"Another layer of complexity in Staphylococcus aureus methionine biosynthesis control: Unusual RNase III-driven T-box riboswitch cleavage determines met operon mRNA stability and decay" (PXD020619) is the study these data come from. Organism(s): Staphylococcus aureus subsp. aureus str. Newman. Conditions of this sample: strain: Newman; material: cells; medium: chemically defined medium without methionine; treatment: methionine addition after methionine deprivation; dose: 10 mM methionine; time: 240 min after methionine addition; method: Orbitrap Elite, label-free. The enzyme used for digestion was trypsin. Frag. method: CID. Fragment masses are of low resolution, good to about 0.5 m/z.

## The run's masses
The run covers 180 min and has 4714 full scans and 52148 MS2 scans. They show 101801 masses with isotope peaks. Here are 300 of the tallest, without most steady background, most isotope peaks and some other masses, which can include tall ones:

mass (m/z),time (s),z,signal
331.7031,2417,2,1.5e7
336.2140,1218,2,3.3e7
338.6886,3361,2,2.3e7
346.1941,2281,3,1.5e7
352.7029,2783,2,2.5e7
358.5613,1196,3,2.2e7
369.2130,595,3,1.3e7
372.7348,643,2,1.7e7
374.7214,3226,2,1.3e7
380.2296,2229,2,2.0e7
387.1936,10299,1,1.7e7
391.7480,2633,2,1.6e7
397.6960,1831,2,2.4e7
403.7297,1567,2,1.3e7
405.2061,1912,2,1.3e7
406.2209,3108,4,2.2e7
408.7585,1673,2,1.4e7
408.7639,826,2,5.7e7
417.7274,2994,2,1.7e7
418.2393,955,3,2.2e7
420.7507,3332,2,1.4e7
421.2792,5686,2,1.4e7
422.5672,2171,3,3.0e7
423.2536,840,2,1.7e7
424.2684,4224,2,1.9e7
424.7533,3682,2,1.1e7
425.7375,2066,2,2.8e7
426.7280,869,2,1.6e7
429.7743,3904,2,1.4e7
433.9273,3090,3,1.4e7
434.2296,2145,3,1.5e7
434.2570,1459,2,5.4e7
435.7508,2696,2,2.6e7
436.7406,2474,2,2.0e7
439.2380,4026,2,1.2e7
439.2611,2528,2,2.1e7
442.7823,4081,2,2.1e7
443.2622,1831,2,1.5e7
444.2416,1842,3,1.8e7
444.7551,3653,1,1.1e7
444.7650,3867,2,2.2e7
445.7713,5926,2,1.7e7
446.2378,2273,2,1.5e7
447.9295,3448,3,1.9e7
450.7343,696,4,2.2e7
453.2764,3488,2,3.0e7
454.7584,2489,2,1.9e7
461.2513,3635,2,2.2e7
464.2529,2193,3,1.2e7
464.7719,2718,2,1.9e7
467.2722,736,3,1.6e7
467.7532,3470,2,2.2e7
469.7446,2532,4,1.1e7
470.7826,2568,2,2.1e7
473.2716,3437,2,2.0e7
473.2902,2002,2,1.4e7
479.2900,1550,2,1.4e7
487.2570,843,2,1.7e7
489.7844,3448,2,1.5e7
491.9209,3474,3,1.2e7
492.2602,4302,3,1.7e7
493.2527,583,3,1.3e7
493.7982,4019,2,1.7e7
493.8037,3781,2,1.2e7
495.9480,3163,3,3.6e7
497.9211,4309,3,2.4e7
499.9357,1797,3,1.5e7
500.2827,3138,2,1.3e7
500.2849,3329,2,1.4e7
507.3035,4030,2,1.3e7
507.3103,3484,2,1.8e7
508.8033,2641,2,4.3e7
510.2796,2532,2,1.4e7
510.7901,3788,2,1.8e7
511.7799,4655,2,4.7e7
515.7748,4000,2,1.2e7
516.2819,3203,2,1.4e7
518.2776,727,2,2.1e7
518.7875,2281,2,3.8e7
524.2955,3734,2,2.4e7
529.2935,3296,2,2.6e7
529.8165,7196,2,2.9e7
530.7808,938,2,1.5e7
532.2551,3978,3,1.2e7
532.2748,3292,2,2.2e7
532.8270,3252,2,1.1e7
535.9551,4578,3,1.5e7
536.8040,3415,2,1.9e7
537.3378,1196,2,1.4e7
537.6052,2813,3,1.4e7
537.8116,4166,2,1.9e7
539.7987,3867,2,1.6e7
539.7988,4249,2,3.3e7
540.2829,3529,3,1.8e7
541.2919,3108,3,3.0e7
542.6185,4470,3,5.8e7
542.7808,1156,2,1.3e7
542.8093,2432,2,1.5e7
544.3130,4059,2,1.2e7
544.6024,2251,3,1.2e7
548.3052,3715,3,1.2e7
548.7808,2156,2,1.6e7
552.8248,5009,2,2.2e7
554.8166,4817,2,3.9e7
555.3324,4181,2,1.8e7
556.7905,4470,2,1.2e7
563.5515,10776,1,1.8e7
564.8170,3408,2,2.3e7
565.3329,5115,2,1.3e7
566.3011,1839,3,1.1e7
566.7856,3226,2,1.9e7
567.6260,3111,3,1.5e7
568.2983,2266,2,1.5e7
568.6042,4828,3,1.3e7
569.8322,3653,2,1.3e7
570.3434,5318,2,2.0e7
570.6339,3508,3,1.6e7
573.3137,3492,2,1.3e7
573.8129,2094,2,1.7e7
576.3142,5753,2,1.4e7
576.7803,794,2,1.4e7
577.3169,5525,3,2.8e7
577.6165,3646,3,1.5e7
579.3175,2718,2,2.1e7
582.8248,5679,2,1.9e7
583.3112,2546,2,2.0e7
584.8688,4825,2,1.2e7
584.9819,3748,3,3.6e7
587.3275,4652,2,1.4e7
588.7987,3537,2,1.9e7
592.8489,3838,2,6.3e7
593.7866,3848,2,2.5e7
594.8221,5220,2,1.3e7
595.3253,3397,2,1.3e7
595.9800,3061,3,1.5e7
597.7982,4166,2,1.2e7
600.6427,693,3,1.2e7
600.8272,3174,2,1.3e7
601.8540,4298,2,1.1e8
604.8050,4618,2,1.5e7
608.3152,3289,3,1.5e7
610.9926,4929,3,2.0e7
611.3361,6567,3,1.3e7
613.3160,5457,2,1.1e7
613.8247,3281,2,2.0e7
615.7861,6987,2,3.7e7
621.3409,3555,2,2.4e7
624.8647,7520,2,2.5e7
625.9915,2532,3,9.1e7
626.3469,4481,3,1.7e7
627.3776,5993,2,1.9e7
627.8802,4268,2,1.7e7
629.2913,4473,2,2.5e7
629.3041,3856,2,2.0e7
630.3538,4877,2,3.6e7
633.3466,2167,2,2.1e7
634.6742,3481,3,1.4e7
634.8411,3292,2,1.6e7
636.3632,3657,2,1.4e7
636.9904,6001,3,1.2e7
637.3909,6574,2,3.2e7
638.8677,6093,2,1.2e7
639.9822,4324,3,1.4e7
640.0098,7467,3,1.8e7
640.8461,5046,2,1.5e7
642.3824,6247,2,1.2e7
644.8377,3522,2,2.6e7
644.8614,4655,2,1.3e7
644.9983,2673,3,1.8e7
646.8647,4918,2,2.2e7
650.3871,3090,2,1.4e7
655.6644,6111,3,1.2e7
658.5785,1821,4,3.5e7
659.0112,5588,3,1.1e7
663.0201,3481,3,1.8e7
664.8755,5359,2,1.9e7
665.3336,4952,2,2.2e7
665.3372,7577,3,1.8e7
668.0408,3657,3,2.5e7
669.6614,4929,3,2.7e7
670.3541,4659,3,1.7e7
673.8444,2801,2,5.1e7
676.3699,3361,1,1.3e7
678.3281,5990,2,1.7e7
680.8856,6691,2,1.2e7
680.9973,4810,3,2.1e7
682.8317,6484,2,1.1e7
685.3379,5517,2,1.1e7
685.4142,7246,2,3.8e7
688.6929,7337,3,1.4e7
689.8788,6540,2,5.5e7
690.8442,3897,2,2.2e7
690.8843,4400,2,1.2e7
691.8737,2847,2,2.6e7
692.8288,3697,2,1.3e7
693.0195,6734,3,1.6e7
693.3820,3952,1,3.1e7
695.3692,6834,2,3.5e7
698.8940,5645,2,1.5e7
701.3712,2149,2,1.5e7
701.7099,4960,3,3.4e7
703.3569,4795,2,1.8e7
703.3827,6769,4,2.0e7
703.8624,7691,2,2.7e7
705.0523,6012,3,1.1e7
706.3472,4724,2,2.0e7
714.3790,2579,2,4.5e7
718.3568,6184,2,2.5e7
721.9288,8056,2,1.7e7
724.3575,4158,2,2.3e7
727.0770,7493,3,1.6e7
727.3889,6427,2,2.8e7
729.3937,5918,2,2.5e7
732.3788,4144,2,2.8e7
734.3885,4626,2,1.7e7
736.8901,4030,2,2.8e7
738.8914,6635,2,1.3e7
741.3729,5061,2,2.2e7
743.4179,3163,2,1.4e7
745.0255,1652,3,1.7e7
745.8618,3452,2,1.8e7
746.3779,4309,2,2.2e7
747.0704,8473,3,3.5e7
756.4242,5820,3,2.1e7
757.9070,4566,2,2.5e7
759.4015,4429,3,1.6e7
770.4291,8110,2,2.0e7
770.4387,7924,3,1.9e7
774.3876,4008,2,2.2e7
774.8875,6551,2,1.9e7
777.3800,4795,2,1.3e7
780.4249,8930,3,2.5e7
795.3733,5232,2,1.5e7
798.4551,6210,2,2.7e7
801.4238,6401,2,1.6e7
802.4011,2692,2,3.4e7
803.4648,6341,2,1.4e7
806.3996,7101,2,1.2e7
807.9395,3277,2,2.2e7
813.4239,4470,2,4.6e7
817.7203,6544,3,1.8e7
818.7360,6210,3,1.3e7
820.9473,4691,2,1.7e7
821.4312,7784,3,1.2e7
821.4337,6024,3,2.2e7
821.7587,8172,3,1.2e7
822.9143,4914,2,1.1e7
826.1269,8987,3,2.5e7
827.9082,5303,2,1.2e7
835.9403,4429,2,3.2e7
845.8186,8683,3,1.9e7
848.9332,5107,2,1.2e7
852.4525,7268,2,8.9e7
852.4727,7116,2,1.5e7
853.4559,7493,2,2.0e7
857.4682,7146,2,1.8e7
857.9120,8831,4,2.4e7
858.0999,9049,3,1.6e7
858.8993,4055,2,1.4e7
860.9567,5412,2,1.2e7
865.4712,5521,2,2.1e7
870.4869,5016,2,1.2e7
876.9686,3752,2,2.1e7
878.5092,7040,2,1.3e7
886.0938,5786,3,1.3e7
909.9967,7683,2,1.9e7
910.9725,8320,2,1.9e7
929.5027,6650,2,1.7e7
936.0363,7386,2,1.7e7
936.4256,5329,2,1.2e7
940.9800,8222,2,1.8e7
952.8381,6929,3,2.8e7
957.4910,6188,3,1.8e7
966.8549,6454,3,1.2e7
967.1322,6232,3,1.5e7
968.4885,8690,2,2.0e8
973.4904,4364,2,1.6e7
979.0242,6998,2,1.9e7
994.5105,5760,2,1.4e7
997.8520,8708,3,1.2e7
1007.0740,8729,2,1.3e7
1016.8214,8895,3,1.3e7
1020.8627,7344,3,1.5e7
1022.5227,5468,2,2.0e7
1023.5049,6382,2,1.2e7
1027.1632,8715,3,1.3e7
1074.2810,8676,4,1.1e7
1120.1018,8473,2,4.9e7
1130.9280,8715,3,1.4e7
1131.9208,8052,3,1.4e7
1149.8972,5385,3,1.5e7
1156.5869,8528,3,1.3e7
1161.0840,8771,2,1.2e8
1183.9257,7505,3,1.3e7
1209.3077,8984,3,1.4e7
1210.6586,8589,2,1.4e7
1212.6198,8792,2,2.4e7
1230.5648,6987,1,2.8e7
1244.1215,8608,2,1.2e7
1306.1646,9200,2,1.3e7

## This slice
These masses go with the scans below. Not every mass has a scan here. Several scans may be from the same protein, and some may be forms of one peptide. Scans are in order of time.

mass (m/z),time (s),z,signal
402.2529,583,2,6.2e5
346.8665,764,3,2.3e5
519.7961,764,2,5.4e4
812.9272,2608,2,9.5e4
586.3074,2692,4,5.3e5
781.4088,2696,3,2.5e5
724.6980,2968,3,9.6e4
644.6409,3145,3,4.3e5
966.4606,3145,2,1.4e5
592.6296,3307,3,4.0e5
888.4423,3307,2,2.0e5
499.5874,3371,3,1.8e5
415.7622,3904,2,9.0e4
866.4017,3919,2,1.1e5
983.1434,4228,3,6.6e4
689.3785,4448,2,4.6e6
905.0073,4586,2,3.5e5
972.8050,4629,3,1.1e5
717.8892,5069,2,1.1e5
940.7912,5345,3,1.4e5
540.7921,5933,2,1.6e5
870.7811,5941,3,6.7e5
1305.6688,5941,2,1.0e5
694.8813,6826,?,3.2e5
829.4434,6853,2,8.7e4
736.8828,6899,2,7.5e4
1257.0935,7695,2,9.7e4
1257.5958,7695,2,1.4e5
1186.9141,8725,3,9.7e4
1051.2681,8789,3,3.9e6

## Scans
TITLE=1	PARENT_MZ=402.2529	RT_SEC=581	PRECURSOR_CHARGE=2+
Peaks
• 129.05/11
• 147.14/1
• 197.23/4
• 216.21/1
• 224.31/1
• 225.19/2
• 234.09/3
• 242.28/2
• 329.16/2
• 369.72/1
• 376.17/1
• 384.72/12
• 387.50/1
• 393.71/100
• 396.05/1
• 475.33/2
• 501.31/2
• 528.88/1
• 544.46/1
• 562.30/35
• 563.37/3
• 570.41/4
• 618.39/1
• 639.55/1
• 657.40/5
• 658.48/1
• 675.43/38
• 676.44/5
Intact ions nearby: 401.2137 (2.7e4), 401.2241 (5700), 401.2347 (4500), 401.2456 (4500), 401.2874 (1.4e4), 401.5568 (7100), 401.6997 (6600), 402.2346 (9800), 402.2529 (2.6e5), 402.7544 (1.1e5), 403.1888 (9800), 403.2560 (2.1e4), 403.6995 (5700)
Interpreted peaks:
m/z 675.43: y7
m/z 562.30: y6
m/z 129.05: y1-H2O
m/z 676.44: y7 isotope
m/z 570.41: b6
m/z 563.37: y6 isotope
m/z 234.09: y2
m/z 225.19: b2-NH3
m/z 475.33: y5
m/z 242.28: b2
m/z 147.14: y1
Assignment: KLSGAISK
Estimated confidence: high, 99%
Protein: Protein RecA (recA, A6QGI4)

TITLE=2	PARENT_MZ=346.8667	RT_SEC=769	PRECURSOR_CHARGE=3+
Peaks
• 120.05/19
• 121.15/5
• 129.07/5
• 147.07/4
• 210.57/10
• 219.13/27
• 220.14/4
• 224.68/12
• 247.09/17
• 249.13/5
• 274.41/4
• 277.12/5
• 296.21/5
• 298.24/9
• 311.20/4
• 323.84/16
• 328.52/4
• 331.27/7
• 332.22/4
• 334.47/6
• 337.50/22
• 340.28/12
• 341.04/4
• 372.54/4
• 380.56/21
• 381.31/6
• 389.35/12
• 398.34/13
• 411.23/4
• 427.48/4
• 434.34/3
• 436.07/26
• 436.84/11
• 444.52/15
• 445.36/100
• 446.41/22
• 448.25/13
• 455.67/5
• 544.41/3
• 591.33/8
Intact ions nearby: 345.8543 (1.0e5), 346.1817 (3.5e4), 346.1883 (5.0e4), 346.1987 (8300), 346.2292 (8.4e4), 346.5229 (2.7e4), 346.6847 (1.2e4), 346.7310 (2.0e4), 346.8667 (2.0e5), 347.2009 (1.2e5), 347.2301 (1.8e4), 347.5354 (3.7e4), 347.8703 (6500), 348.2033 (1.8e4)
Interpreted peaks:
m/z 120.05: Imm-F
m/z 448.25: b4
m/z 398.34: b7++
m/z 389.35: b7-H2O++
m/z 224.68: b4++
m/z 298.24: b5++ or b8+++
m/z 591.33: y5
m/z 331.27: y3
m/z 296.21: y5++
m/z 147.07: y1
m/z 311.20: b3
Assignment: RGPHFISPK
Estimated confidence: high, 99%
Protein: Uncharacterized protein (NWMN_2269, A0A0H3KA77)

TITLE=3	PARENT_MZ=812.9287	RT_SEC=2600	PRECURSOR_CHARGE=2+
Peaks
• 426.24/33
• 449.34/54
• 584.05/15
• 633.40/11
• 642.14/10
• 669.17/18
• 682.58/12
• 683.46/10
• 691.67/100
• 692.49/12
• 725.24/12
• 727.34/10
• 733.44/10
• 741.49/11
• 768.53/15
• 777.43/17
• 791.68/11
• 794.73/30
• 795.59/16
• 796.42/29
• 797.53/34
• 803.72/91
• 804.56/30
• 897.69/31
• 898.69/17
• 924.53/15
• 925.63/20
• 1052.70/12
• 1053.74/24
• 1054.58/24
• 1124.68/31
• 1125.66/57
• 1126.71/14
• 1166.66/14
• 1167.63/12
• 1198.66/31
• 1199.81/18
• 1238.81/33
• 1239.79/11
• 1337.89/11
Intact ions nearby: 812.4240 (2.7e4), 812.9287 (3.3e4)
Interpreted peaks:
m/z 691.67: y13++
m/z 803.72: prec-H2O++
m/z 449.34: y8++
m/z 426.24: y4
m/z 897.69: y8
m/z 1198.66: b11
m/z 1199.81: b11 isotope
m/z 898.69: y8 isotope
m/z 768.53: y7
m/z 1166.66: y11-NH3
m/z 1167.63: y11-NH3 isotope
m/z 682.58: y13-H2O++
m/z 727.34: b7
m/z 642.14: y12++
Assignment: IEVVNGDEVSRPGPR via the M+1 peak
Estimated confidence: high, 99%
Protein: Iron compound ABC transporter, iron compound-binding protein (NWMN_0581, A0A0H3K6J6)

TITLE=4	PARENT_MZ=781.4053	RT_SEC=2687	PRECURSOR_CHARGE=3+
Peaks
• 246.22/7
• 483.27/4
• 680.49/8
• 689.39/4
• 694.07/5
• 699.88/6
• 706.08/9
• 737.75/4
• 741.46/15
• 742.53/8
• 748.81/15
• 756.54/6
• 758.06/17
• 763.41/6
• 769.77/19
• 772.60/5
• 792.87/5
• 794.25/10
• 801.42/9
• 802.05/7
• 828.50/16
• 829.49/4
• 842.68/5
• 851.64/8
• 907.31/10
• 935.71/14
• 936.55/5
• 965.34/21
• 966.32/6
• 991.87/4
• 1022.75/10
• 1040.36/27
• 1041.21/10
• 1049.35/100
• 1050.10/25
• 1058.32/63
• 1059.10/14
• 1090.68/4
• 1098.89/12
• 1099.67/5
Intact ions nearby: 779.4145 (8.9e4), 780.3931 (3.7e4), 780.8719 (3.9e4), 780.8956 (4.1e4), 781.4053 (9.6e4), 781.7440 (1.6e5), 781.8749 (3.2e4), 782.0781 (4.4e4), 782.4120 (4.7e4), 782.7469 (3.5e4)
Interpreted peaks:
m/z 1049.35: b20++
m/z 1058.32: y20++
m/z 965.34: y18++
m/z 758.06: b14++
m/z 828.50: y8
m/z 748.81: y21+++ or b14-H2O++
m/z 741.46: y7
m/z 1098.89: b21++
m/z 794.25: y15++
m/z 1022.75: y19++
m/z 801.42: b15++
m/z 706.08: y20+++
m/z 851.64: y16++
m/z 742.53: y7 isotope
m/z 246.22: y2
m/z 756.54: b7
m/z 689.39: b13++
m/z 829.49: y8 isotope
Assignment: VKADVQDLNHGTVHSPSPVDVK
Estimated confidence: high, 99%
Protein: L-lactate dehydrogenase 2 (ldh2, A6QK89)

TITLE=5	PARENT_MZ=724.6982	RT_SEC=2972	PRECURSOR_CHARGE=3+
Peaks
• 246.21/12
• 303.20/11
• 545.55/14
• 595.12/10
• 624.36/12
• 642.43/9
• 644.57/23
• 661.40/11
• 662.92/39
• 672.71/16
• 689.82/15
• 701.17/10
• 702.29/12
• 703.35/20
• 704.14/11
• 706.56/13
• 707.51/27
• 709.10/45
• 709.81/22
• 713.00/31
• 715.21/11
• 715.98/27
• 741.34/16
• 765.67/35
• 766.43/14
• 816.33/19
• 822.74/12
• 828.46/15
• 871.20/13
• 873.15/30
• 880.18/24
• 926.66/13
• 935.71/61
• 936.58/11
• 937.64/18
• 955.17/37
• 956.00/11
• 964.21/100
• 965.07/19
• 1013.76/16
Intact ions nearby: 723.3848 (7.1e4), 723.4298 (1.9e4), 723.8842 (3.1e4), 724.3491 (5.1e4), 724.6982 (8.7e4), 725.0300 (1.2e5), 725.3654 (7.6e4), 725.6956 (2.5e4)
Compared with scan 4, this peptide measures about 170.12 Da lighter. The peaks in common include that scan's y2, y7 and y8. Shifted by that mass, divided by the ion's charge: scan 4's b14++ to 672.71 (b12++ here), b20++ to 964.21 (b18++ here), b21++ to 1013.76 (b19++ here), y15++ to 709.10 (y13++ here), y18++ to 880.18 (y16++ here).
Interpreted peaks:
m/z 964.21: b18++
m/z 709.10: y13++
m/z 662.92: y18+++
m/z 955.17: b18-H2O++
m/z 765.67: y14++
m/z 707.51: b13-H2O++
m/z 880.18: y16++
m/z 644.57: y6
m/z 741.34: y7
m/z 1013.76: b19++
m/z 672.71: b12++
m/z 828.46: y8
m/z 822.74: y15++
m/z 624.36: b6-H2O
m/z 246.21: y2
m/z 701.17: y19+++
m/z 642.43: b6
Assignment: ADVQDLNH[Carbamidomethyl]GTVHSPSPVDVK
Estimated confidence: low, 50%
Other candidates: ADVQDLNHGTVH[Carbamidomethyl]SPSPVDVK (very low, 20%)
Protein: L-lactate dehydrogenase 2 (ldh2, A6QK89), if the peptide is right

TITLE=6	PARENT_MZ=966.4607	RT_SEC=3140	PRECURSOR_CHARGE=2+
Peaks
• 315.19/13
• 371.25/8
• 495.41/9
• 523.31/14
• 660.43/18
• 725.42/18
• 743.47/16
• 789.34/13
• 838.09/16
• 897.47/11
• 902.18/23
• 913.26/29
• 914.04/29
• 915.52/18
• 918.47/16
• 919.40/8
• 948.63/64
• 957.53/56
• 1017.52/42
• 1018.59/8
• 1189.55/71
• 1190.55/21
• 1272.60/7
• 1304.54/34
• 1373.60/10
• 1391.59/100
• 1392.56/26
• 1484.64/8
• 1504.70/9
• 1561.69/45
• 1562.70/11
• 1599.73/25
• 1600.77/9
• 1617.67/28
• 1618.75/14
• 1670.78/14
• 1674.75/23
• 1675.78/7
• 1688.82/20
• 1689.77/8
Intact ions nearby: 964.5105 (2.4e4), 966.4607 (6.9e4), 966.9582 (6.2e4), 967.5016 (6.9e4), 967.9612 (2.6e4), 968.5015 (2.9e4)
Interpreted peaks:
m/z 1391.59: y13
m/z 1189.55: y11
m/z 957.53: prec-H2O++
m/z 1561.69: y15
m/z 1017.52: y9
m/z 1304.54: y12
m/z 1617.67: b15
m/z 1392.56: y13 isotope
m/z 1599.73: b15-H2O
m/z 1674.75: y16
m/z 902.18: y17++
m/z 1190.55: y11 isotope
m/z 1688.82: b16
m/z 915.52: b9
m/z 725.42: b7-H2O
m/z 660.43: y6
m/z 743.47: b7
m/z 918.47: y8
m/z 838.09: y16++
m/z 1618.75: b15 isotope
m/z 1670.78: b16-H2O
m/z 523.31: b5-H2O
m/z 789.34: y7
m/z 315.19: y3
m/z 897.47: b9-H2O
m/z 1562.70: y15 isotope
m/z 1373.60: b13 or y13-H2O
m/z 1504.70: y14
m/z 1484.64: b14-H2O
m/z 371.25: b3
m/z 1689.77: b16 isotope
m/z 919.40: y8 isotope
m/z 1018.59: y9 isotope
m/z 1675.78: y16 isotope
m/z 1272.60: b12
Assignment: EKLGISDGDVEETEDAPK
Estimated confidence: high, 99%
Protein: Protein RecA (recA, A6QGI4)

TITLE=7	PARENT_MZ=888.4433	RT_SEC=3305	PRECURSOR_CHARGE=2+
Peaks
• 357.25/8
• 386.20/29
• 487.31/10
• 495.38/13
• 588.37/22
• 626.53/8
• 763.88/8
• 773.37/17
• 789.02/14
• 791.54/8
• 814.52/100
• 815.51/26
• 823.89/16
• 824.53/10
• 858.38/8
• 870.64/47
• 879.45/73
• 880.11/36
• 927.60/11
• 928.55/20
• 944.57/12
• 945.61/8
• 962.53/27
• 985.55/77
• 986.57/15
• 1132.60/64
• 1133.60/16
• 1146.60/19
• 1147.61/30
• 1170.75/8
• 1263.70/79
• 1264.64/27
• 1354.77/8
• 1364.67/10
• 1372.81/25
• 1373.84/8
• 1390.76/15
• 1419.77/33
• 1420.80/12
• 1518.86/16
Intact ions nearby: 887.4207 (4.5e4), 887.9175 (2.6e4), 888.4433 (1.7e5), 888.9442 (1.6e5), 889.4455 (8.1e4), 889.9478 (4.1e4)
Interpreted peaks:
m/z 814.52: y8
m/z 1263.70: y12
m/z 985.55: y10
m/z 879.45: prec-H2O++
m/z 1132.60: y11
m/z 1419.77: y14
m/z 386.20: y4
m/z 962.53: b9
m/z 1264.64: y12 isotope
m/z 815.51: y8 isotope
m/z 1372.81: b13-H2O
m/z 588.37: y6
m/z 928.55: y9
m/z 773.37: b7-H2O or b15++
m/z 823.89: y16++
m/z 1518.86: y15
m/z 1133.60: y11 isotope
m/z 986.57: y10 isotope
m/z 1390.76: b13
m/z 495.38: b5-H2O
m/z 1420.80: y14 isotope
m/z 944.57: b9-H2O
m/z 487.31: y5
m/z 791.54: b7
m/z 626.53: b6-H2O
m/z 357.25: b3
Assignment: EKVGVMFGNPETTPGGR
Estimated confidence: high, 99%
Protein: Protein RecA (recA, A6QGI4)

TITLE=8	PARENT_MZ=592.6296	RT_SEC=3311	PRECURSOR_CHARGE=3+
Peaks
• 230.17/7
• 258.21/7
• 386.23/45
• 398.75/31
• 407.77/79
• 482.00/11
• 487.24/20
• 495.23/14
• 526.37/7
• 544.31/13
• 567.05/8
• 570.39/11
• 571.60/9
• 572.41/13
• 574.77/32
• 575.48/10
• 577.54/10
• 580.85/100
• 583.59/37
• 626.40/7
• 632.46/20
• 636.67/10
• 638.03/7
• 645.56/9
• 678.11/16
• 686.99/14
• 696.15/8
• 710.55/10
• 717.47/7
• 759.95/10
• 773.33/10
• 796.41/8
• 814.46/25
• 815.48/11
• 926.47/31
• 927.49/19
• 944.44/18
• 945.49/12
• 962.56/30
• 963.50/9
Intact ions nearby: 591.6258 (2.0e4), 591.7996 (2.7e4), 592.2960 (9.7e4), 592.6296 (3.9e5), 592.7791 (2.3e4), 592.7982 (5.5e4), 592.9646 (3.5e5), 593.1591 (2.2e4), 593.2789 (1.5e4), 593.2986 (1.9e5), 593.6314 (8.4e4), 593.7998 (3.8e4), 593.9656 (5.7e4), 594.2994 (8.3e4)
The same neutral mass as scan 7, in a different charge state and at about the same time. Recurring here: that scan's b9, y4, y5 and y8.
Interpreted peaks:
m/z 407.77: y8++
m/z 386.23: y4
m/z 398.75: y8-H2O++
m/z 962.56: b9
m/z 814.46: y8
m/z 487.24: y5
m/z 632.46: y12++
m/z 944.44: b9-H2O
m/z 686.99: b13-H2O++
m/z 495.23: b5-H2O
m/z 945.49: b9-H2O isotope
m/z 570.39: y6-H2O
m/z 815.48: y8 isotope
m/z 482.00: b9++
m/z 759.95: y15++
m/z 710.55: y14++
m/z 773.33: b7-H2O or b15++
m/z 963.50: b9 isotope
m/z 645.56: b12++
m/z 567.05: y11++
m/z 696.15: b13++
m/z 626.40: b6-H2O
m/z 258.21: b2
m/z 717.47: y7
m/z 230.17: a2
Assignment: EKVGVMFGNPETTPGGR
Estimated confidence: high, 99%
Protein: Protein RecA (recA, A6QGI4)

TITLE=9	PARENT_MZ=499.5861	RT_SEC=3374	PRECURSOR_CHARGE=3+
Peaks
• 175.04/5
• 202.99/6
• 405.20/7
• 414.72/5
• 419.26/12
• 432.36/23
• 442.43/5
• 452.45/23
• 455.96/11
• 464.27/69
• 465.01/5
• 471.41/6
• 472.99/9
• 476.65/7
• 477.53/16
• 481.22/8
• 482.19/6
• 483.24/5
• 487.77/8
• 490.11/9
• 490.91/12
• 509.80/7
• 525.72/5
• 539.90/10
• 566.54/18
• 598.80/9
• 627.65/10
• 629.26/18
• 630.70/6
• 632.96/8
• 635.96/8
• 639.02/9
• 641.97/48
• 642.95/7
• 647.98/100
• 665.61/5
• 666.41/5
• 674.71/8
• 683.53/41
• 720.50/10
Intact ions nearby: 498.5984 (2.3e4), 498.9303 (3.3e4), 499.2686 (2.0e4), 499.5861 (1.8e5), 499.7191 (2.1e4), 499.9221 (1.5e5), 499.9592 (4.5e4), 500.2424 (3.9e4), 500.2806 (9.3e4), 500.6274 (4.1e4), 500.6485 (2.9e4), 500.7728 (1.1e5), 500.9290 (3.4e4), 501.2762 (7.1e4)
Interpreted peaks:
m/z 647.98: y10++
m/z 683.53: y11++
m/z 432.36: y10+++
m/z 452.45: y7++
m/z 566.54: y9++
m/z 629.26: y5
m/z 419.26: y3
m/z 455.96: y11+++
m/z 539.90: b9++
m/z 639.02: y10-H2O++
m/z 509.80: y8++
m/z 202.99: b2
Assignment: MAYIDHHPIPFR
Estimated confidence: high, 99%
Protein: Uncharacterized protein (NWMN_2269, A0A0H3KA77)

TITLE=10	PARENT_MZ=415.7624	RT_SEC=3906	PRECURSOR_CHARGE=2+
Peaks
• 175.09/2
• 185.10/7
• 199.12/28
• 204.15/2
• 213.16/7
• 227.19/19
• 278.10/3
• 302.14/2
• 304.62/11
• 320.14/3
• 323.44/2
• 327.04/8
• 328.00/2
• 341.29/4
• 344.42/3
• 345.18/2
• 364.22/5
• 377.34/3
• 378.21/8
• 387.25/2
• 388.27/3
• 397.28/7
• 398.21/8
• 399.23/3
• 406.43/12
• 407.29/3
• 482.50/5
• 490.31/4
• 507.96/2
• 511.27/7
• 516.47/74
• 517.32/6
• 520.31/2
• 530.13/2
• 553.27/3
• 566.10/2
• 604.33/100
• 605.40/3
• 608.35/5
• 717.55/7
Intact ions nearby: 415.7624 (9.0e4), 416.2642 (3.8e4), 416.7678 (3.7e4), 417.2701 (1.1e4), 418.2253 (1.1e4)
Interpreted peaks:
m/z 604.33: y5
m/z 199.12: a2
m/z 227.19: b2
m/z 406.43: prec-H2O++
m/z 717.55: y6
m/z 490.31: y4
m/z 341.29: b3
m/z 605.40: y5 isotope
m/z 377.34: y3
m/z 278.10: y2
Assignment: LINLVMK
Estimated confidence: high, 99%
Protein: Uncharacterized protein (NWMN_0997, A0A0H3KFS1)

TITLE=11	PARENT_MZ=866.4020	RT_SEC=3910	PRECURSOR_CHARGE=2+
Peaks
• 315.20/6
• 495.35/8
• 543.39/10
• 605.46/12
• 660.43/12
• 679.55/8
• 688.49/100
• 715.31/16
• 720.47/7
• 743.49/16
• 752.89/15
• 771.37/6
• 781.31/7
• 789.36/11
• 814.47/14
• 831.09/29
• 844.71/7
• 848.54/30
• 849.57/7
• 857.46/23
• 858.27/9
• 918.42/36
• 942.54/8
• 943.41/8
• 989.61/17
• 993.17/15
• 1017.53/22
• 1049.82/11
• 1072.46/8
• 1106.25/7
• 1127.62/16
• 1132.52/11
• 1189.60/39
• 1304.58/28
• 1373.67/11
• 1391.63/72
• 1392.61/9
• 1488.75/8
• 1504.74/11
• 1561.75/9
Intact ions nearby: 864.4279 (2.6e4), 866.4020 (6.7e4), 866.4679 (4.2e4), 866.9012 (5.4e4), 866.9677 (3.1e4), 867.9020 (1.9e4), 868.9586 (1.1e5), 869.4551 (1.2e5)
Compared with scan 6, the neutral mass is about 200.12 Da lighter. The peaks in common include scan 6's y7, y8, y9, y11, y12, y13, y14 and y15. Shifted by that mass: that scan's b7 to 543.39 (b5 here), b9 to 715.31 (b7 here), b12 to 1072.46 (b10 here), b16 to 1488.75 (b14 here).
Interpreted peaks:
m/z 1391.63: y13
m/z 1189.60: y11
m/z 918.42: y8
m/z 1304.58: y12
m/z 857.46: prec-H2O++
m/z 1017.53: y9
m/z 715.31: b7
m/z 752.89: y14++
m/z 814.47: b8
m/z 660.43: y6
m/z 789.36: y7
m/z 1504.74: y14
m/z 1373.67: y13-H2O
m/z 1132.52: y10
m/z 543.39: b5
m/z 1561.75: y15
m/z 1392.61: y13 isotope
m/z 943.41: b9
m/z 1488.75: b14
m/z 1072.46: b10
m/z 781.31: y15++
m/z 771.37: y7-H2O
m/z 315.20: y3
Assignment: [Carbamidomethyl]-LGISDGDVEETEDAPK
Estimated confidence: fairly high, 85%
Protein: Protein RecA (recA, A6QGI4)

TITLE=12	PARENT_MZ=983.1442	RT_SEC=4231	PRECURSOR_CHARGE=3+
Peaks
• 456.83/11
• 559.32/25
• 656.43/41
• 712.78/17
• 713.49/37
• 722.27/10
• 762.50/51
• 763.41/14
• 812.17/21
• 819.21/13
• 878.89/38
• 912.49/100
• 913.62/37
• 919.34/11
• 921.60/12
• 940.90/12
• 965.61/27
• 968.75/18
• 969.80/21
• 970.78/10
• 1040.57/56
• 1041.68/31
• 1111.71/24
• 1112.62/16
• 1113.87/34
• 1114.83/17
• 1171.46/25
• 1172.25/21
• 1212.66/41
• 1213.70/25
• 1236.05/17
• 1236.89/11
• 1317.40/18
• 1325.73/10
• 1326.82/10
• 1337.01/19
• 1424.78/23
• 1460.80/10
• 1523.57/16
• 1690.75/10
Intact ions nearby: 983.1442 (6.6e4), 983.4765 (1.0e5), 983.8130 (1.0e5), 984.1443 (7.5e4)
Interpreted peaks:
m/z 912.49: y8
m/z 1040.57: y10
m/z 762.50: y15++ or b13++
m/z 656.43: b11++
m/z 1212.66: y12
m/z 878.89: y24+++
m/z 913.62: y8 isotope
m/z 1113.87: y21++
m/z 1041.68: y10 isotope
m/z 965.61: y9-H2O
m/z 1213.70: y12 isotope
m/z 559.32: y5
m/z 1171.46: y22++
m/z 1111.71: y11
m/z 1424.78: y14
m/z 812.17: b14++
m/z 969.80: y19++
m/z 1337.01: b25++
m/z 1317.40: y24++
m/z 712.78: b12++ or y14++
m/z 1236.05: y23++
m/z 1112.62: y11 isotope
m/z 1523.57: b13
m/z 819.21: y16++
m/z 921.60: y25+++
m/z 919.34: b16++ or b26-H2O+++
m/z 456.83: y8++
m/z 722.27: b6
m/z 1325.73: y13
Assignment: [Carbamidomethyl]-AGEYEDC[Carbamidomethyl]KDADLVVITAGAPQKPGETR
Estimated confidence: low, 60%
Other candidates: AGE[Carbamidomethyl]YEDC[Carbamidomethyl]KDADLVVITAGAPQKPGETR (very low, 5%)
Protein: L-lactate dehydrogenase 2 (ldh2, A6QK89), if the peptide is right

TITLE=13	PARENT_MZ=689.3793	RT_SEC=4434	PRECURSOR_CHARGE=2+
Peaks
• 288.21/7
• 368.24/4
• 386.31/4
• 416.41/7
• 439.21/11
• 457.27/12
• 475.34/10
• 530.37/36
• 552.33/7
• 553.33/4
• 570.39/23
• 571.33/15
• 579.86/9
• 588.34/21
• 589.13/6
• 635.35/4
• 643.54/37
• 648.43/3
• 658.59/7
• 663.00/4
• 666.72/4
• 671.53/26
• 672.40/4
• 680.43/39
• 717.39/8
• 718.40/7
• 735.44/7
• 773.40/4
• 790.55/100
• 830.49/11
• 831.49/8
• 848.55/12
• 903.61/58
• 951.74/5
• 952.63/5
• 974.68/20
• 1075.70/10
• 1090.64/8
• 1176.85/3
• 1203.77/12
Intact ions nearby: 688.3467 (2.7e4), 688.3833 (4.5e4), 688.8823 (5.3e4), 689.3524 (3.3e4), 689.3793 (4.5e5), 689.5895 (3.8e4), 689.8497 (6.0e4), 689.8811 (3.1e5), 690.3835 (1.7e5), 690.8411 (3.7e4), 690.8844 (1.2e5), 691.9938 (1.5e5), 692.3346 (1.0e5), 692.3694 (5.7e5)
Interpreted peaks:
m/z 790.55: y6
m/z 903.61: y7
m/z 680.43: prec-H2O++
m/z 643.54: y5
m/z 530.37: y4
m/z 570.39: b6-H2O
m/z 588.34: b6
m/z 974.68: y8
m/z 1203.77: b11
m/z 457.27: b5-H2O
m/z 848.55: b8
m/z 830.49: b8-H2O
m/z 1075.70: y9
m/z 475.34: b5
m/z 579.86: y10-H2O++
m/z 1090.64: b10
m/z 717.39: b7-H2O
m/z 416.41: y3
m/z 735.44: b7
m/z 288.21: y2
m/z 386.31: b4-H2O
m/z 1176.85: y10
Assignment: SNTTAIFINQIR
Estimated confidence: low, 50%
Other candidates: SNTTALFINQIR (low, 50%)
Protein: Protein RecA (recA, A6QGI4)

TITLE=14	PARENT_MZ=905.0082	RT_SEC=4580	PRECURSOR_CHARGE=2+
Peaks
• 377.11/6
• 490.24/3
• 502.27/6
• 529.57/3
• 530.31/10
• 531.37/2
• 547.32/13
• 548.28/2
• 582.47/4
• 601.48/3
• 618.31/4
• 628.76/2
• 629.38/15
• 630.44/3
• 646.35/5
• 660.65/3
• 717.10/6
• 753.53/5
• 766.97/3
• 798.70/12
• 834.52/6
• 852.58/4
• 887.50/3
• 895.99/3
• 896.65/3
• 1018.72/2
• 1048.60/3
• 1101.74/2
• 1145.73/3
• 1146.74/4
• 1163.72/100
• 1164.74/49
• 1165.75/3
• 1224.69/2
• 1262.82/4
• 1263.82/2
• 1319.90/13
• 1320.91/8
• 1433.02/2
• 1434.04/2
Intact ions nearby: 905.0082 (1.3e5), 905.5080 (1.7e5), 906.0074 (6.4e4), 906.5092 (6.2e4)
Interpreted peaks:
m/z 1163.72: y11
m/z 1164.74: y11 isotope
m/z 629.38: b6-NH3
m/z 1319.90: y13
m/z 547.32: b5
m/z 798.70: y15++
m/z 530.31: b5-NH3
m/z 1320.91: y13 isotope
m/z 377.11: b3
m/z 834.52: y8-H2O
m/z 717.10: y14++
m/z 753.53: y7
m/z 646.35: b6
m/z 1262.82: y12
m/z 852.58: y8
m/z 1146.74: y11-NH3
m/z 582.47: y11++
m/z 630.44: b6-NH3 isotope
m/z 1048.60: y10-H2O
m/z 895.99: prec-H2O++
m/z 1145.73: y11-H2O
m/z 660.65: y13++
m/z 490.24: b4
m/z 1433.02: y14
m/z 531.37: b5-NH3 isotope
m/z 1263.82: y12 isotope
m/z 548.28: b5 isotope
m/z 1434.04: y14 isotope
Assignment: [Carbamidomethyl]-GVYLGVPTLVNQHGAVK
Estimated confidence: very low, 35%
Protein: L-lactate dehydrogenase 2 (ldh2, A6QK89), if the peptide is right

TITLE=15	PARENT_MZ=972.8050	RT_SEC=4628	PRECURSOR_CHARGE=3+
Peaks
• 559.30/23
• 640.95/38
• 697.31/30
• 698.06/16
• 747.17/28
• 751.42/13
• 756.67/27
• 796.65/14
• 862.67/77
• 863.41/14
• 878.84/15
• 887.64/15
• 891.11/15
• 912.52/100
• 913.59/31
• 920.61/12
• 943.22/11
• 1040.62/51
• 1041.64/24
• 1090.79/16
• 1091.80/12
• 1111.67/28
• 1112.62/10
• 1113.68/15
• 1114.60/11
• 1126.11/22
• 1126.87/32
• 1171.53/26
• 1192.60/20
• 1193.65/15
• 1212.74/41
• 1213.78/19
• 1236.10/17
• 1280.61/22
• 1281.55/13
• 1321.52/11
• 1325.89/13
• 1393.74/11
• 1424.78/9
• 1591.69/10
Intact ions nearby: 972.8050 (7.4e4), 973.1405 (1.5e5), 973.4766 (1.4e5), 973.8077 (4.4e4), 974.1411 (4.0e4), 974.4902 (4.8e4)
Interpreted peaks:
m/z 912.52: y8
m/z 1040.62: y10
m/z 1212.74: y12
m/z 640.95: b11++
m/z 913.59: y8 isotope
m/z 697.31: b12++
m/z 1111.67: y11
m/z 747.17: b13++
m/z 1041.64: y10 isotope
m/z 559.30: y5
m/z 1280.61: b11
m/z 1213.78: y12 isotope
m/z 1236.10: y23++
m/z 1113.68: y21++
m/z 878.84: y24+++
m/z 796.65: b14++
m/z 1281.55: b11 isotope
m/z 1325.89: y13
m/z 1393.74: b12
m/z 1321.52: b25++
m/z 1112.62: y11 isotope
m/z 1591.69: b14
m/z 1424.78: y14
Assignment: [Delta:H(2)C(2)]-AGEYEDC[Carbamidomethyl]KDADLVVITAGAPQKPGETR
Estimated confidence: low, 60%
Protein: L-lactate dehydrogenase 2 (ldh2, A6QK89), if the peptide is right

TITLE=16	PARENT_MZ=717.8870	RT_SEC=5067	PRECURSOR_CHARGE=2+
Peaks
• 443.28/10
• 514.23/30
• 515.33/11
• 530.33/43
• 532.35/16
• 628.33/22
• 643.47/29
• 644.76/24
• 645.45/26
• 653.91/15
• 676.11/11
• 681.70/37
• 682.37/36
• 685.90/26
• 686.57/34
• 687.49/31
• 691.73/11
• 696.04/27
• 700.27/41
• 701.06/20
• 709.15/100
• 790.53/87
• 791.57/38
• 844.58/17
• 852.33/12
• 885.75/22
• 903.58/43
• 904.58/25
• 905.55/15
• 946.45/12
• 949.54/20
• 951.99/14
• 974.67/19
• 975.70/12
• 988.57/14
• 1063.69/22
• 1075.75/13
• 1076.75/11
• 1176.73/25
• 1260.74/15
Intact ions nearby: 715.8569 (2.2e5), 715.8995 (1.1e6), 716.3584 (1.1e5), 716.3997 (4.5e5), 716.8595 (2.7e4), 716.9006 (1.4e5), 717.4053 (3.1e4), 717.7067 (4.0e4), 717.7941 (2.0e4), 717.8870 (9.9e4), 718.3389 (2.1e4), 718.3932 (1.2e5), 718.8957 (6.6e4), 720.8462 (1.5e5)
Interpreted peaks:
m/z 709.15: prec-H2O++
m/z 790.53: y6
m/z 530.33: y4
m/z 903.58: y7
m/z 791.57: y6 isotope
m/z 514.23: b5-H2O
m/z 643.47: y5
m/z 645.45: b6
m/z 1176.73: y10
m/z 904.58: y7 isotope
m/z 628.33: b6-NH3
m/z 974.67: y8
m/z 532.35: b5
m/z 905.55: b8
m/z 1260.74: b11
m/z 1075.75: y9
m/z 975.70: y8 isotope
m/z 1076.75: y9 isotope
m/z 443.28: b4-H2O
Assignment: [Carbamidomethyl]-SNTTAIFINQIR
Estimated confidence: low, 55%
Protein: Protein RecA (recA, A6QGI4), if the peptide is right

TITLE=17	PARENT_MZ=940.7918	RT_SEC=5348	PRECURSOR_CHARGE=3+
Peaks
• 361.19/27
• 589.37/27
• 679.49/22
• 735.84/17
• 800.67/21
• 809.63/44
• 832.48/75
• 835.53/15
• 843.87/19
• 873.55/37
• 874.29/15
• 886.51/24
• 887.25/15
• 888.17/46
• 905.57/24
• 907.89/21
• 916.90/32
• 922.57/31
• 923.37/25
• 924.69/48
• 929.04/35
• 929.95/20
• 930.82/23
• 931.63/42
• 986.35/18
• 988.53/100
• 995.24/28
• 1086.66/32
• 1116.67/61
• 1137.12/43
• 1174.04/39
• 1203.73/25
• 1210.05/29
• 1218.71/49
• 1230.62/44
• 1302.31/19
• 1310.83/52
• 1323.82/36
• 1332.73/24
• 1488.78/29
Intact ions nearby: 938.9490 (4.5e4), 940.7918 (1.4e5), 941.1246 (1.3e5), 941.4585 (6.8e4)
Interpreted peaks:
m/z 988.53: y8
m/z 832.48: y6
m/z 1116.67: y9 or b20++
m/z 1310.83: y22++
m/z 1218.71: y20++
m/z 809.63: b14++
m/z 1230.62: b22++
m/z 1137.12: y19++
m/z 931.63: y7
m/z 1174.04: b21++
m/z 1323.82: b23++
m/z 916.90: b16++
m/z 1086.66: y18++
m/z 1210.05: y20-H2O++ or y20-NH3++
m/z 1488.78: b13
m/z 995.24: b18++
m/z 361.19: y2
m/z 589.37: y4
m/z 1203.73: y10
m/z 1332.73: y11
m/z 679.49: b12-H2O++
m/z 800.67: b14-H2O++
m/z 986.35: b18-H2O++
m/z 735.84: b13-H2O++
m/z 874.29: y22+++
Assignment: TVALYTPNHSQYIESQGVNEDIWR
Estimated confidence: high, 99%
Protein: Uncharacterized protein (NWMN_2269, A0A0H3KA77)

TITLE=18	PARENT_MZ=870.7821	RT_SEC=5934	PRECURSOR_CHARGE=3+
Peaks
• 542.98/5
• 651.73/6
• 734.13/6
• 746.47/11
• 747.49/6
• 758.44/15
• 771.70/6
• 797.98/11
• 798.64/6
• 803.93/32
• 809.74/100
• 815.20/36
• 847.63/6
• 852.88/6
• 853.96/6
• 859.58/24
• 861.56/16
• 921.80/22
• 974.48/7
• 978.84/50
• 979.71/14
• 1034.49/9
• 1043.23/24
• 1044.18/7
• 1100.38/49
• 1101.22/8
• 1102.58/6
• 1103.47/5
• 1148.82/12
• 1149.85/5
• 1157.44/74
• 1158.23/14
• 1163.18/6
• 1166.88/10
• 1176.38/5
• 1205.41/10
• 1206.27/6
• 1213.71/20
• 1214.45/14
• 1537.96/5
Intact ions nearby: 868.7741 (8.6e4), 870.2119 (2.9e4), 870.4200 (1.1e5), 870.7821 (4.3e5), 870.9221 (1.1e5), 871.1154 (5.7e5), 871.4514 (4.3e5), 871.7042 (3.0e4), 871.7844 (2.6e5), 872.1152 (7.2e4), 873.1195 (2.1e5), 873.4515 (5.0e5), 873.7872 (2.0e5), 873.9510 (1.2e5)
Interpreted peaks:
m/z 809.74: y22+++
m/z 1157.44: y21++
m/z 978.84: y18++
m/z 1100.38: y20++
m/z 815.20: y15++
m/z 1043.23: y19++
m/z 921.80: y17++
m/z 1213.71: y22++
m/z 861.56: y8
m/z 758.44: y14++
m/z 746.47: y7
m/z 1034.49: y19-H2O++ or y19-NH3++
m/z 974.48: y9
m/z 747.49: y7 isotope
m/z 1102.58: y10
m/z 734.13: y20+++
m/z 651.73: y12++
m/z 1103.47: y10 isotope
Assignment: AILNNENNVLNVSIQLDGQYGGHK
Estimated confidence: high, 99%
Protein: L-lactate dehydrogenase 2 (ldh2, A6QK89)

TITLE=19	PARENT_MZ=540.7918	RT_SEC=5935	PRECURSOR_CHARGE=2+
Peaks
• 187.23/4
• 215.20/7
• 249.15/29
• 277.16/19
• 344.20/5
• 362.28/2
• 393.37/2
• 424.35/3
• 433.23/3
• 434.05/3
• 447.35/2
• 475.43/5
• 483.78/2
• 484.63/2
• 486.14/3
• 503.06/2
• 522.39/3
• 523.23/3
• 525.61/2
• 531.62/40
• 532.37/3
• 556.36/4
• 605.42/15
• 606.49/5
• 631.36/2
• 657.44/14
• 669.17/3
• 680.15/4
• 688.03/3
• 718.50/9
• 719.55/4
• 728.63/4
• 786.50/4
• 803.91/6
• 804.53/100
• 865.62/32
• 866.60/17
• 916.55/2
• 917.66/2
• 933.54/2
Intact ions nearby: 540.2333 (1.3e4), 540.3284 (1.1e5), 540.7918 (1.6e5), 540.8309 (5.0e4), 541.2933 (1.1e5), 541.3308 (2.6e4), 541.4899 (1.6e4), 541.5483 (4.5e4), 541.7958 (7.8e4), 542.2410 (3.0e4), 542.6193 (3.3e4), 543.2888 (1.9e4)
Interpreted peaks:
m/z 804.53: y6
m/z 531.62: prec-H2O++
m/z 249.15: a2
m/z 277.16: b2
m/z 657.44: y5
m/z 556.36: y4
m/z 786.50: y6-H2O
m/z 424.35: b3
m/z 917.66: y7
m/z 916.55: b7-H2O
m/z 393.37: y3
Assignment: YLFTYFVK
Estimated confidence: high, 99%
Protein: Uncharacterized protein (NWMN_2269, A0A0H3KA77)

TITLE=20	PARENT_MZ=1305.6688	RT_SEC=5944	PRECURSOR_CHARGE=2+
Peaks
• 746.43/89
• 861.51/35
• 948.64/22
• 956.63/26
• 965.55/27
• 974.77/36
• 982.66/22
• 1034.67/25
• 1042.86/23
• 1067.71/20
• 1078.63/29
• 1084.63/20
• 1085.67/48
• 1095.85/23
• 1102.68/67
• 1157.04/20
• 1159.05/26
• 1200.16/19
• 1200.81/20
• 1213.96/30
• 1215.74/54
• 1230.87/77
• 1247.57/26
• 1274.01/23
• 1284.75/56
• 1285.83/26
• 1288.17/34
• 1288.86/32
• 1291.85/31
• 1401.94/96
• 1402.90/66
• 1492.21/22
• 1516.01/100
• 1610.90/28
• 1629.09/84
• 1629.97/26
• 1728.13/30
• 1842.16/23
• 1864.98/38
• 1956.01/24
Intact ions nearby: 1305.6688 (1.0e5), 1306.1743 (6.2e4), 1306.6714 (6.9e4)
The same neutral mass as scan 18, in a different charge state and at about the same time. The peaks in common include that scan's y7, y8, y9, y10 and y22++.
Interpreted peaks:
m/z 1516.01: y14
m/z 1401.94: y13
m/z 746.43: y7
m/z 1629.09: y15
m/z 1102.68: y10
m/z 1402.90: y13 isotope
m/z 1215.74: y11
m/z 1864.98: b17
m/z 974.77: y9
m/z 861.51: y8
m/z 1291.85: b12-NH3
m/z 1213.96: y22++
m/z 1728.13: y16
m/z 1078.63: b10-NH3
m/z 1610.90: y15-H2O
m/z 965.55: b9-NH3
m/z 956.63: y9-H2O
m/z 1629.97: y15 isotope
m/z 1956.01: y18
m/z 1842.16: y17
m/z 1095.85: b10
m/z 982.66: b9
m/z 1084.63: y10-H2O
m/z 1067.71: a10
Assignment: AILNNENNVLNVSIQLDGQYGGHK
Estimated confidence: high, 99%
Protein: L-lactate dehydrogenase 2 (ldh2, A6QK89)

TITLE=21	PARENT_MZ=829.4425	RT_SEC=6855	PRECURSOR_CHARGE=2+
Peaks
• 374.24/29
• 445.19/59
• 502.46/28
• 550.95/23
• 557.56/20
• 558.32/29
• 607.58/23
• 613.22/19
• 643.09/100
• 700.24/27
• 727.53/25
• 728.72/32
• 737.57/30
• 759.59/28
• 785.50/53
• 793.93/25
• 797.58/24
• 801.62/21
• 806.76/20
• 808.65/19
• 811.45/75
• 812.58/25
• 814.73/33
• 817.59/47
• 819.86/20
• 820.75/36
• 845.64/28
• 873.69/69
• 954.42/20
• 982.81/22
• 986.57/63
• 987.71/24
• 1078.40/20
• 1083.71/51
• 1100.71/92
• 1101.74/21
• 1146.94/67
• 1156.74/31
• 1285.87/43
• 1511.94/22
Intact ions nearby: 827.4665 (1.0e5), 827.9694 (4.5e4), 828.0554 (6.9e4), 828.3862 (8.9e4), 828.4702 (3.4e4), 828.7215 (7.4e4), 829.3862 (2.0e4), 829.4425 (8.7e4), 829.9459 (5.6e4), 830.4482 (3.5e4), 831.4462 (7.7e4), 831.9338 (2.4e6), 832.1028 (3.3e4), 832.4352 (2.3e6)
Interpreted peaks:
m/z 643.09: y11++
m/z 1100.71: y9
m/z 873.69: y7
m/z 986.57: y8
m/z 445.19: b4
m/z 785.50: b7
m/z 1083.71: y9-NH3
m/z 820.75: prec-H2O++
m/z 1156.74: b10
m/z 558.32: b5
m/z 374.24: b3
m/z 759.59: y6
m/z 502.46: y4
m/z 700.24: b12++ or y12++
m/z 987.71: y8 isotope
m/z 550.95: y9++
m/z 607.58: y10++
m/z 1511.94: b13
m/z 1101.74: y9 isotope
Assignment: [Gln->pyro-Glu]-QFDALNLNKEELLK
Estimated confidence: high, 99%
Protein: Iron compound ABC transporter, iron compound-binding protein (NWMN_0581, A0A0H3K6J6)

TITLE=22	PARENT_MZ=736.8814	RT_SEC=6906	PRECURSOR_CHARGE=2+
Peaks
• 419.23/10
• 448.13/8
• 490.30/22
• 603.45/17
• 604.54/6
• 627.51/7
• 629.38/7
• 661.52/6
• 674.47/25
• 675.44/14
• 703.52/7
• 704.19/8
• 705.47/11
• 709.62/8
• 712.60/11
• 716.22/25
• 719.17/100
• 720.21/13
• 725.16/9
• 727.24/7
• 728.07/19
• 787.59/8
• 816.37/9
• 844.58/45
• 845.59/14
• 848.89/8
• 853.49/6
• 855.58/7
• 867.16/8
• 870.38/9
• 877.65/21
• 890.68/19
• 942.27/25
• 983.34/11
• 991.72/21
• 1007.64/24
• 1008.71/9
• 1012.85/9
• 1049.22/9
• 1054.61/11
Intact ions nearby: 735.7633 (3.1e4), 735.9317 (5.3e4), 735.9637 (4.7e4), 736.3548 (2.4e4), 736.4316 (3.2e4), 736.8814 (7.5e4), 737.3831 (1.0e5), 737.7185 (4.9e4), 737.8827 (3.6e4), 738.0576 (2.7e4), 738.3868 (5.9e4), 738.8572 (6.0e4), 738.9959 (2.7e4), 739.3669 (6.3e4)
Interpreted peaks:
m/z 844.58: y8
m/z 674.47: y6
m/z 1007.64: y9
m/z 490.30: y4
m/z 728.07: prec-H2O++
m/z 603.45: y5
m/z 845.59: y8 isotope
m/z 675.44: y6 isotope
m/z 1054.61: b10
m/z 419.23: y3
m/z 1008.71: y9 isotope
m/z 870.38: b8
m/z 787.59: y7
m/z 448.13: b4-H2O
m/z 627.51: y11-H2O++
m/z 629.38: b5
m/z 604.54: y5 isotope
Assignment: [Carbamidomethyl]-GSTYYGIALALMR
Estimated confidence: low, 60%
Protein: L-lactate dehydrogenase 2 (ldh2, A6QK89), if the peptide is right

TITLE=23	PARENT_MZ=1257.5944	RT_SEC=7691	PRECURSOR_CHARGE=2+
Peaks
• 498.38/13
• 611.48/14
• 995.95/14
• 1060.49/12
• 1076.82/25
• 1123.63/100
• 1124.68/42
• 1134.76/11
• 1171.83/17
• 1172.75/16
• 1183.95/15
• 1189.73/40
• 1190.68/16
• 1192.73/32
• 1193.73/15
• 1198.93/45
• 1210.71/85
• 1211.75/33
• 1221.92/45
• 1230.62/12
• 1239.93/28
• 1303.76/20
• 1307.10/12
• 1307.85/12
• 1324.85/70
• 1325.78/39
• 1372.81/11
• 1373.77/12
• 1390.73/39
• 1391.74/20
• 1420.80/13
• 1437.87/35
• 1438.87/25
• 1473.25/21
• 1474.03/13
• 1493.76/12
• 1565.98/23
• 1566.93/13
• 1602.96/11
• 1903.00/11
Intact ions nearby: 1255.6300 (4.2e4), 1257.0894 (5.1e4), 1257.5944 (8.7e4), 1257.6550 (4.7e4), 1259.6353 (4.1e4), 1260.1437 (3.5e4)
Interpreted peaks:
m/z 1123.63: y9
m/z 1210.71: y10
m/z 1324.85: y11
m/z 1124.68: y9 isotope
m/z 1189.73: b10
m/z 1390.73: b12
m/z 1325.78: y11 isotope
m/z 1437.87: y12
m/z 1211.75: y10 isotope
m/z 1076.82: b9
m/z 1438.87: y12 isotope
m/z 1565.98: y13
m/z 1391.74: b12 isotope
m/z 1303.76: b11
m/z 1171.83: b10-H2O
m/z 1190.68: b10 isotope
m/z 611.48: y5
m/z 1566.93: y13 isotope
m/z 1420.80: y12-NH3
m/z 498.38: y4
m/z 1373.77: b12-NH3
m/z 1307.85: y11-NH3
m/z 1372.81: b12-H2O
m/z 1602.96: b14
m/z 1134.76: y19-H2O++
m/z 1903.00: b16
Assignment: NLFIEDSEQLNSPDNWLYSTK via the M+1 peak
Estimated confidence: fairly high, 90%
Protein: Uncharacterized protein (NWMN_2269, A0A0H3KA77)

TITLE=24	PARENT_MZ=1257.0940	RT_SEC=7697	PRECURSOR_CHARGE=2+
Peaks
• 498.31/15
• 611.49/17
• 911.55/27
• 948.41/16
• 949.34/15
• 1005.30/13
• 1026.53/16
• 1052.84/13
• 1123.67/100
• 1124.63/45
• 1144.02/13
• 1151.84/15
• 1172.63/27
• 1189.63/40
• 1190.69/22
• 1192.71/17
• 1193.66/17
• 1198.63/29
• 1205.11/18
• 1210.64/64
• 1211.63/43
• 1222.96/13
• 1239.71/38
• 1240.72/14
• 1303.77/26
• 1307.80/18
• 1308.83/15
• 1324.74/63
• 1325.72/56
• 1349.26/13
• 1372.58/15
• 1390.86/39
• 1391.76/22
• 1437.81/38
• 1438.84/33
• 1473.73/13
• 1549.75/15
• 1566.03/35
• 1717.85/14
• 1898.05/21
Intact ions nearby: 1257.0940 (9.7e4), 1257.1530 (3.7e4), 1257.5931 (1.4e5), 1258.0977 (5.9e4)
Interpreted peaks:
m/z 1123.67: y9
m/z 1210.64: y10
m/z 1324.74: y11
m/z 1325.72: y11 isotope
m/z 1124.63: y9 isotope
m/z 1211.63: y10 isotope
m/z 1189.63: b10
m/z 1390.86: b12
m/z 1437.81: y12
m/z 1566.03: y13
m/z 1438.84: y12 isotope
m/z 1172.63: b10-NH3
m/z 911.55: y7
m/z 1303.77: b11
m/z 1391.76: b12 isotope
m/z 1190.69: b10 isotope
m/z 1307.80: y11-NH3
m/z 611.49: y5
m/z 1193.66: y10-NH3
m/z 1192.71: y10-H2O
m/z 948.41: b8
m/z 1026.53: y8
m/z 498.31: y4
m/z 1308.83: y11-NH3 isotope
m/z 1144.02: y19++
Assignment: NLFIEDSEQLNSPDNWLYSTK
Estimated confidence: high, 99%
Protein: Uncharacterized protein (NWMN_2269, A0A0H3KA77)

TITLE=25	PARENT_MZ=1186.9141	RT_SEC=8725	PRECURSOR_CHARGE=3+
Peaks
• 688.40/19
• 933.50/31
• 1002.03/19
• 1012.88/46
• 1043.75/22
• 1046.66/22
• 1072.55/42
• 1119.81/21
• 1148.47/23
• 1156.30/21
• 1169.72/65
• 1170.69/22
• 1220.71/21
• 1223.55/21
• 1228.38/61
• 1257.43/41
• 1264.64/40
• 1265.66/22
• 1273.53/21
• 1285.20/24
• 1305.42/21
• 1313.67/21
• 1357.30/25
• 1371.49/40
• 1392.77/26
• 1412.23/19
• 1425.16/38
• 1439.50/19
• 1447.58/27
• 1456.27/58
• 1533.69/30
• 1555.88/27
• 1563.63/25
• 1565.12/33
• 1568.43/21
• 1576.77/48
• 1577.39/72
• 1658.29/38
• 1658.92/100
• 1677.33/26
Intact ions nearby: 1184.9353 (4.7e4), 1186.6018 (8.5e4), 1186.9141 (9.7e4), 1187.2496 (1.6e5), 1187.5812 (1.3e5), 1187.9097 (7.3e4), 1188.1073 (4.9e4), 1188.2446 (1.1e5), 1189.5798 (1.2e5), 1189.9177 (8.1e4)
Interpreted peaks:
m/z 1169.72: b11
m/z 1456.27: b26++
m/z 1576.77: b28++
m/z 1072.55: b10
m/z 1257.43: b22++
m/z 1371.49: b24++
m/z 1264.64: y11
m/z 1658.29: b29++
m/z 933.50: y8
m/z 1555.88: y13
m/z 1392.77: y12
m/z 1148.47: b20++
m/z 1265.66: y11 isotope
m/z 1170.69: b11 isotope
m/z 1046.66: y9
m/z 1313.67: b23++
Assignment: AQSEGYTHVVPYANEIMIYQSMLDAVQLYPK
Estimated confidence: fairly high, 90%
Protein: Uncharacterized protein (NWMN_2269, A0A0H3KA77)

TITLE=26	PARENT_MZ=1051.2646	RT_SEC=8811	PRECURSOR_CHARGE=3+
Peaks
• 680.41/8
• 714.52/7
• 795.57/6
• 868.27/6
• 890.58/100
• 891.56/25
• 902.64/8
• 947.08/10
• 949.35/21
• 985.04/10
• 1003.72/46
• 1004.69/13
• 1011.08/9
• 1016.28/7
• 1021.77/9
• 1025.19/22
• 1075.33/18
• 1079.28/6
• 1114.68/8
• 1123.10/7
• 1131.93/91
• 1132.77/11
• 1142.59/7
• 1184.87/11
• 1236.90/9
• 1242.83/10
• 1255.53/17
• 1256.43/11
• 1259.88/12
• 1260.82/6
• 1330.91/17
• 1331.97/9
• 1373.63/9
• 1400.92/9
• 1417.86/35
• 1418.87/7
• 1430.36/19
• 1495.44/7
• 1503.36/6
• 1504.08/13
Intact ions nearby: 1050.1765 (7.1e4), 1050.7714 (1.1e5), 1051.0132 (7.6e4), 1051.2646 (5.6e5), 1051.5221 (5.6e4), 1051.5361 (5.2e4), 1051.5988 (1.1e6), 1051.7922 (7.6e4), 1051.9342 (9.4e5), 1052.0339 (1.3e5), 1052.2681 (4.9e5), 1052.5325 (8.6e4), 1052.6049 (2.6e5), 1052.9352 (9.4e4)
Interpreted peaks:
m/z 890.58: y8
m/z 1131.93: y10 or b21++
m/z 1003.72: y9
m/z 1417.86: y13
m/z 891.56: y8 isotope
m/z 949.35: y18++
m/z 1075.33: b20++
m/z 1330.91: y12
m/z 1004.69: y9 isotope
m/z 1259.88: y11
m/z 1184.87: b10
m/z 985.04: y19++
m/z 1242.83: y11-NH3
m/z 947.08: b18++
m/z 1373.63: b26++
m/z 1400.92: y13-NH3
m/z 1236.90: b23++
m/z 1021.77: b9
m/z 1011.08: b19++
m/z 1331.97: y12 isotope
m/z 902.64: b17-H2O++
m/z 680.41: y6
m/z 1418.87: y13 isotope
m/z 795.57: b7
m/z 1503.36: b28++
m/z 868.27: b16++
m/z 1260.82: y11 isotope
Assignment: INDQKPVLLYAPIGLVSAQQLPLSDALFK
Estimated confidence: high, 99%
Protein: Uncharacterized protein (NWMN_2269, A0A0H3KA77)

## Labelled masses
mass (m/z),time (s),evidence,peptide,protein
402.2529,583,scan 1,KLSGAISK,recA
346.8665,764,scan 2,RGPHFISPK,Uncharacterized protein (A0A0H3KA77)
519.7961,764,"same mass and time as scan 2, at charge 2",RGPHFISPK,Uncharacterized protein (A0A0H3KA77)
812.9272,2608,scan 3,IEVVNGDEVSRPGPR via the M+1 peak,"Iron compound ABC transporter, iron compound-binding protein (A0A0H3K6J6)"
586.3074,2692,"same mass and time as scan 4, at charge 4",VKADVQDLNHGTVHSPSPVDVK,ldh2
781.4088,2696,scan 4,VKADVQDLNHGTVHSPSPVDVK,ldh2
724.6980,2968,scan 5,ADVQDLNH[Carbamidomethyl]GTVHSPSPVDVK (uncertain),"ldh2, if the peptide is right"
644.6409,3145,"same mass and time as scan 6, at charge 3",EKLGISDGDVEETEDAPK,recA
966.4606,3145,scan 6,EKLGISDGDVEETEDAPK,recA
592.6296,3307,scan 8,EKVGVMFGNPETTPGGR,recA
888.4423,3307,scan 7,EKVGVMFGNPETTPGGR,recA
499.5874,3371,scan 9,MAYIDHHPIPFR,Uncharacterized protein (A0A0H3KA77)
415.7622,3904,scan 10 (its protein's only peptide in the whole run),LINLVMK,Uncharacterized protein (A0A0H3KFS1) (rests on one peptide)
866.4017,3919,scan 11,[Carbamidomethyl]-LGISDGDVEETEDAPK,recA
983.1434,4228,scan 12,[Carbamidomethyl]-AGEYEDC[Carbamidomethyl]KDADLVVITAGAPQKPGETR (uncertain),"ldh2, if the peptide is right"
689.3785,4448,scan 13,SNTTAIFINQIR (I or L uncertain),recA
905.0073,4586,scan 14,[Carbamidomethyl]-GVYLGVPTLVNQHGAVK (only a guess),"ldh2, if the peptide is right"
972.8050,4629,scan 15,[Delta:H(2)C(2)]-AGEYEDC[Carbamidomethyl]KDADLVVITAGAPQKPGETR (uncertain),"ldh2, if the peptide is right"
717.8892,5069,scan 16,[Carbamidomethyl]-SNTTAIFINQIR (uncertain),"recA, if the peptide is right"
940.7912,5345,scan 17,TVALYTPNHSQYIESQGVNEDIWR,Uncharacterized protein (A0A0H3KA77)
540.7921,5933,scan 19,YLFTYFVK,Uncharacterized protein (A0A0H3KA77)
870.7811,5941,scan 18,AILNNENNVLNVSIQLDGQYGGHK,ldh2
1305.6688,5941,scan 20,AILNNENNVLNVSIQLDGQYGGHK,ldh2
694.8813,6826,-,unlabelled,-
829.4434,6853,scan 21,[Gln->pyro-Glu]-QFDALNLNKEELLK,"Iron compound ABC transporter, iron compound-binding protein (A0A0H3K6J6)"
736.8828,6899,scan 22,[Carbamidomethyl]-GSTYYGIALALMR (uncertain),"ldh2, if the peptide is right"
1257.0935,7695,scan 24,NLFIEDSEQLNSPDNWLYSTK,Uncharacterized protein (A0A0H3KA77)
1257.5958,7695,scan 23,NLFIEDSEQLNSPDNWLYSTK via the M+1 peak,Uncharacterized protein (A0A0H3KA77)
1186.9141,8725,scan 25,AQSEGYTHVVPYANEIMIYQSMLDAVQLYPK,Uncharacterized protein (A0A0H3KA77)
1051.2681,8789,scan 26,INDQKPVLLYAPIGLVSAQQLPLSDALFK,Uncharacterized protein (A0A0H3KA77)

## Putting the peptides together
- Scans 1, 6, 7, 8, 11 and 13: 5 peptides of Protein RecA (recA, A6QGI4). These scans cover residues 176-212 and 324-341 of its 347 residues. Scan 16 may belong here too.
- Scans 2, 9, 17, 19, 23, 24, 25 and 26: 7 peptides of Uncharacterized protein (NWMN_2269, A0A0H3KA77). These scans cover residues 20-50, 162-194, 246-253, 268-276, 400-428 and 482-505 of its 557 residues.
- Scans 3 and 21: 2 peptides of Iron compound ABC transporter, iron compound-binding protein (NWMN_0581, A0A0H3K6J6). These scans cover residues 81-94 and 266-280 of its 295 residues.
- Scans 4, 18 and 20: 2 peptides of L-lactate dehydrogenase 2 (ldh2, A6QK89). These scans cover residues 43-64 and 245-268 of its 319 residues. Scans 5, 12, 14, 15 and 22 may belong here too.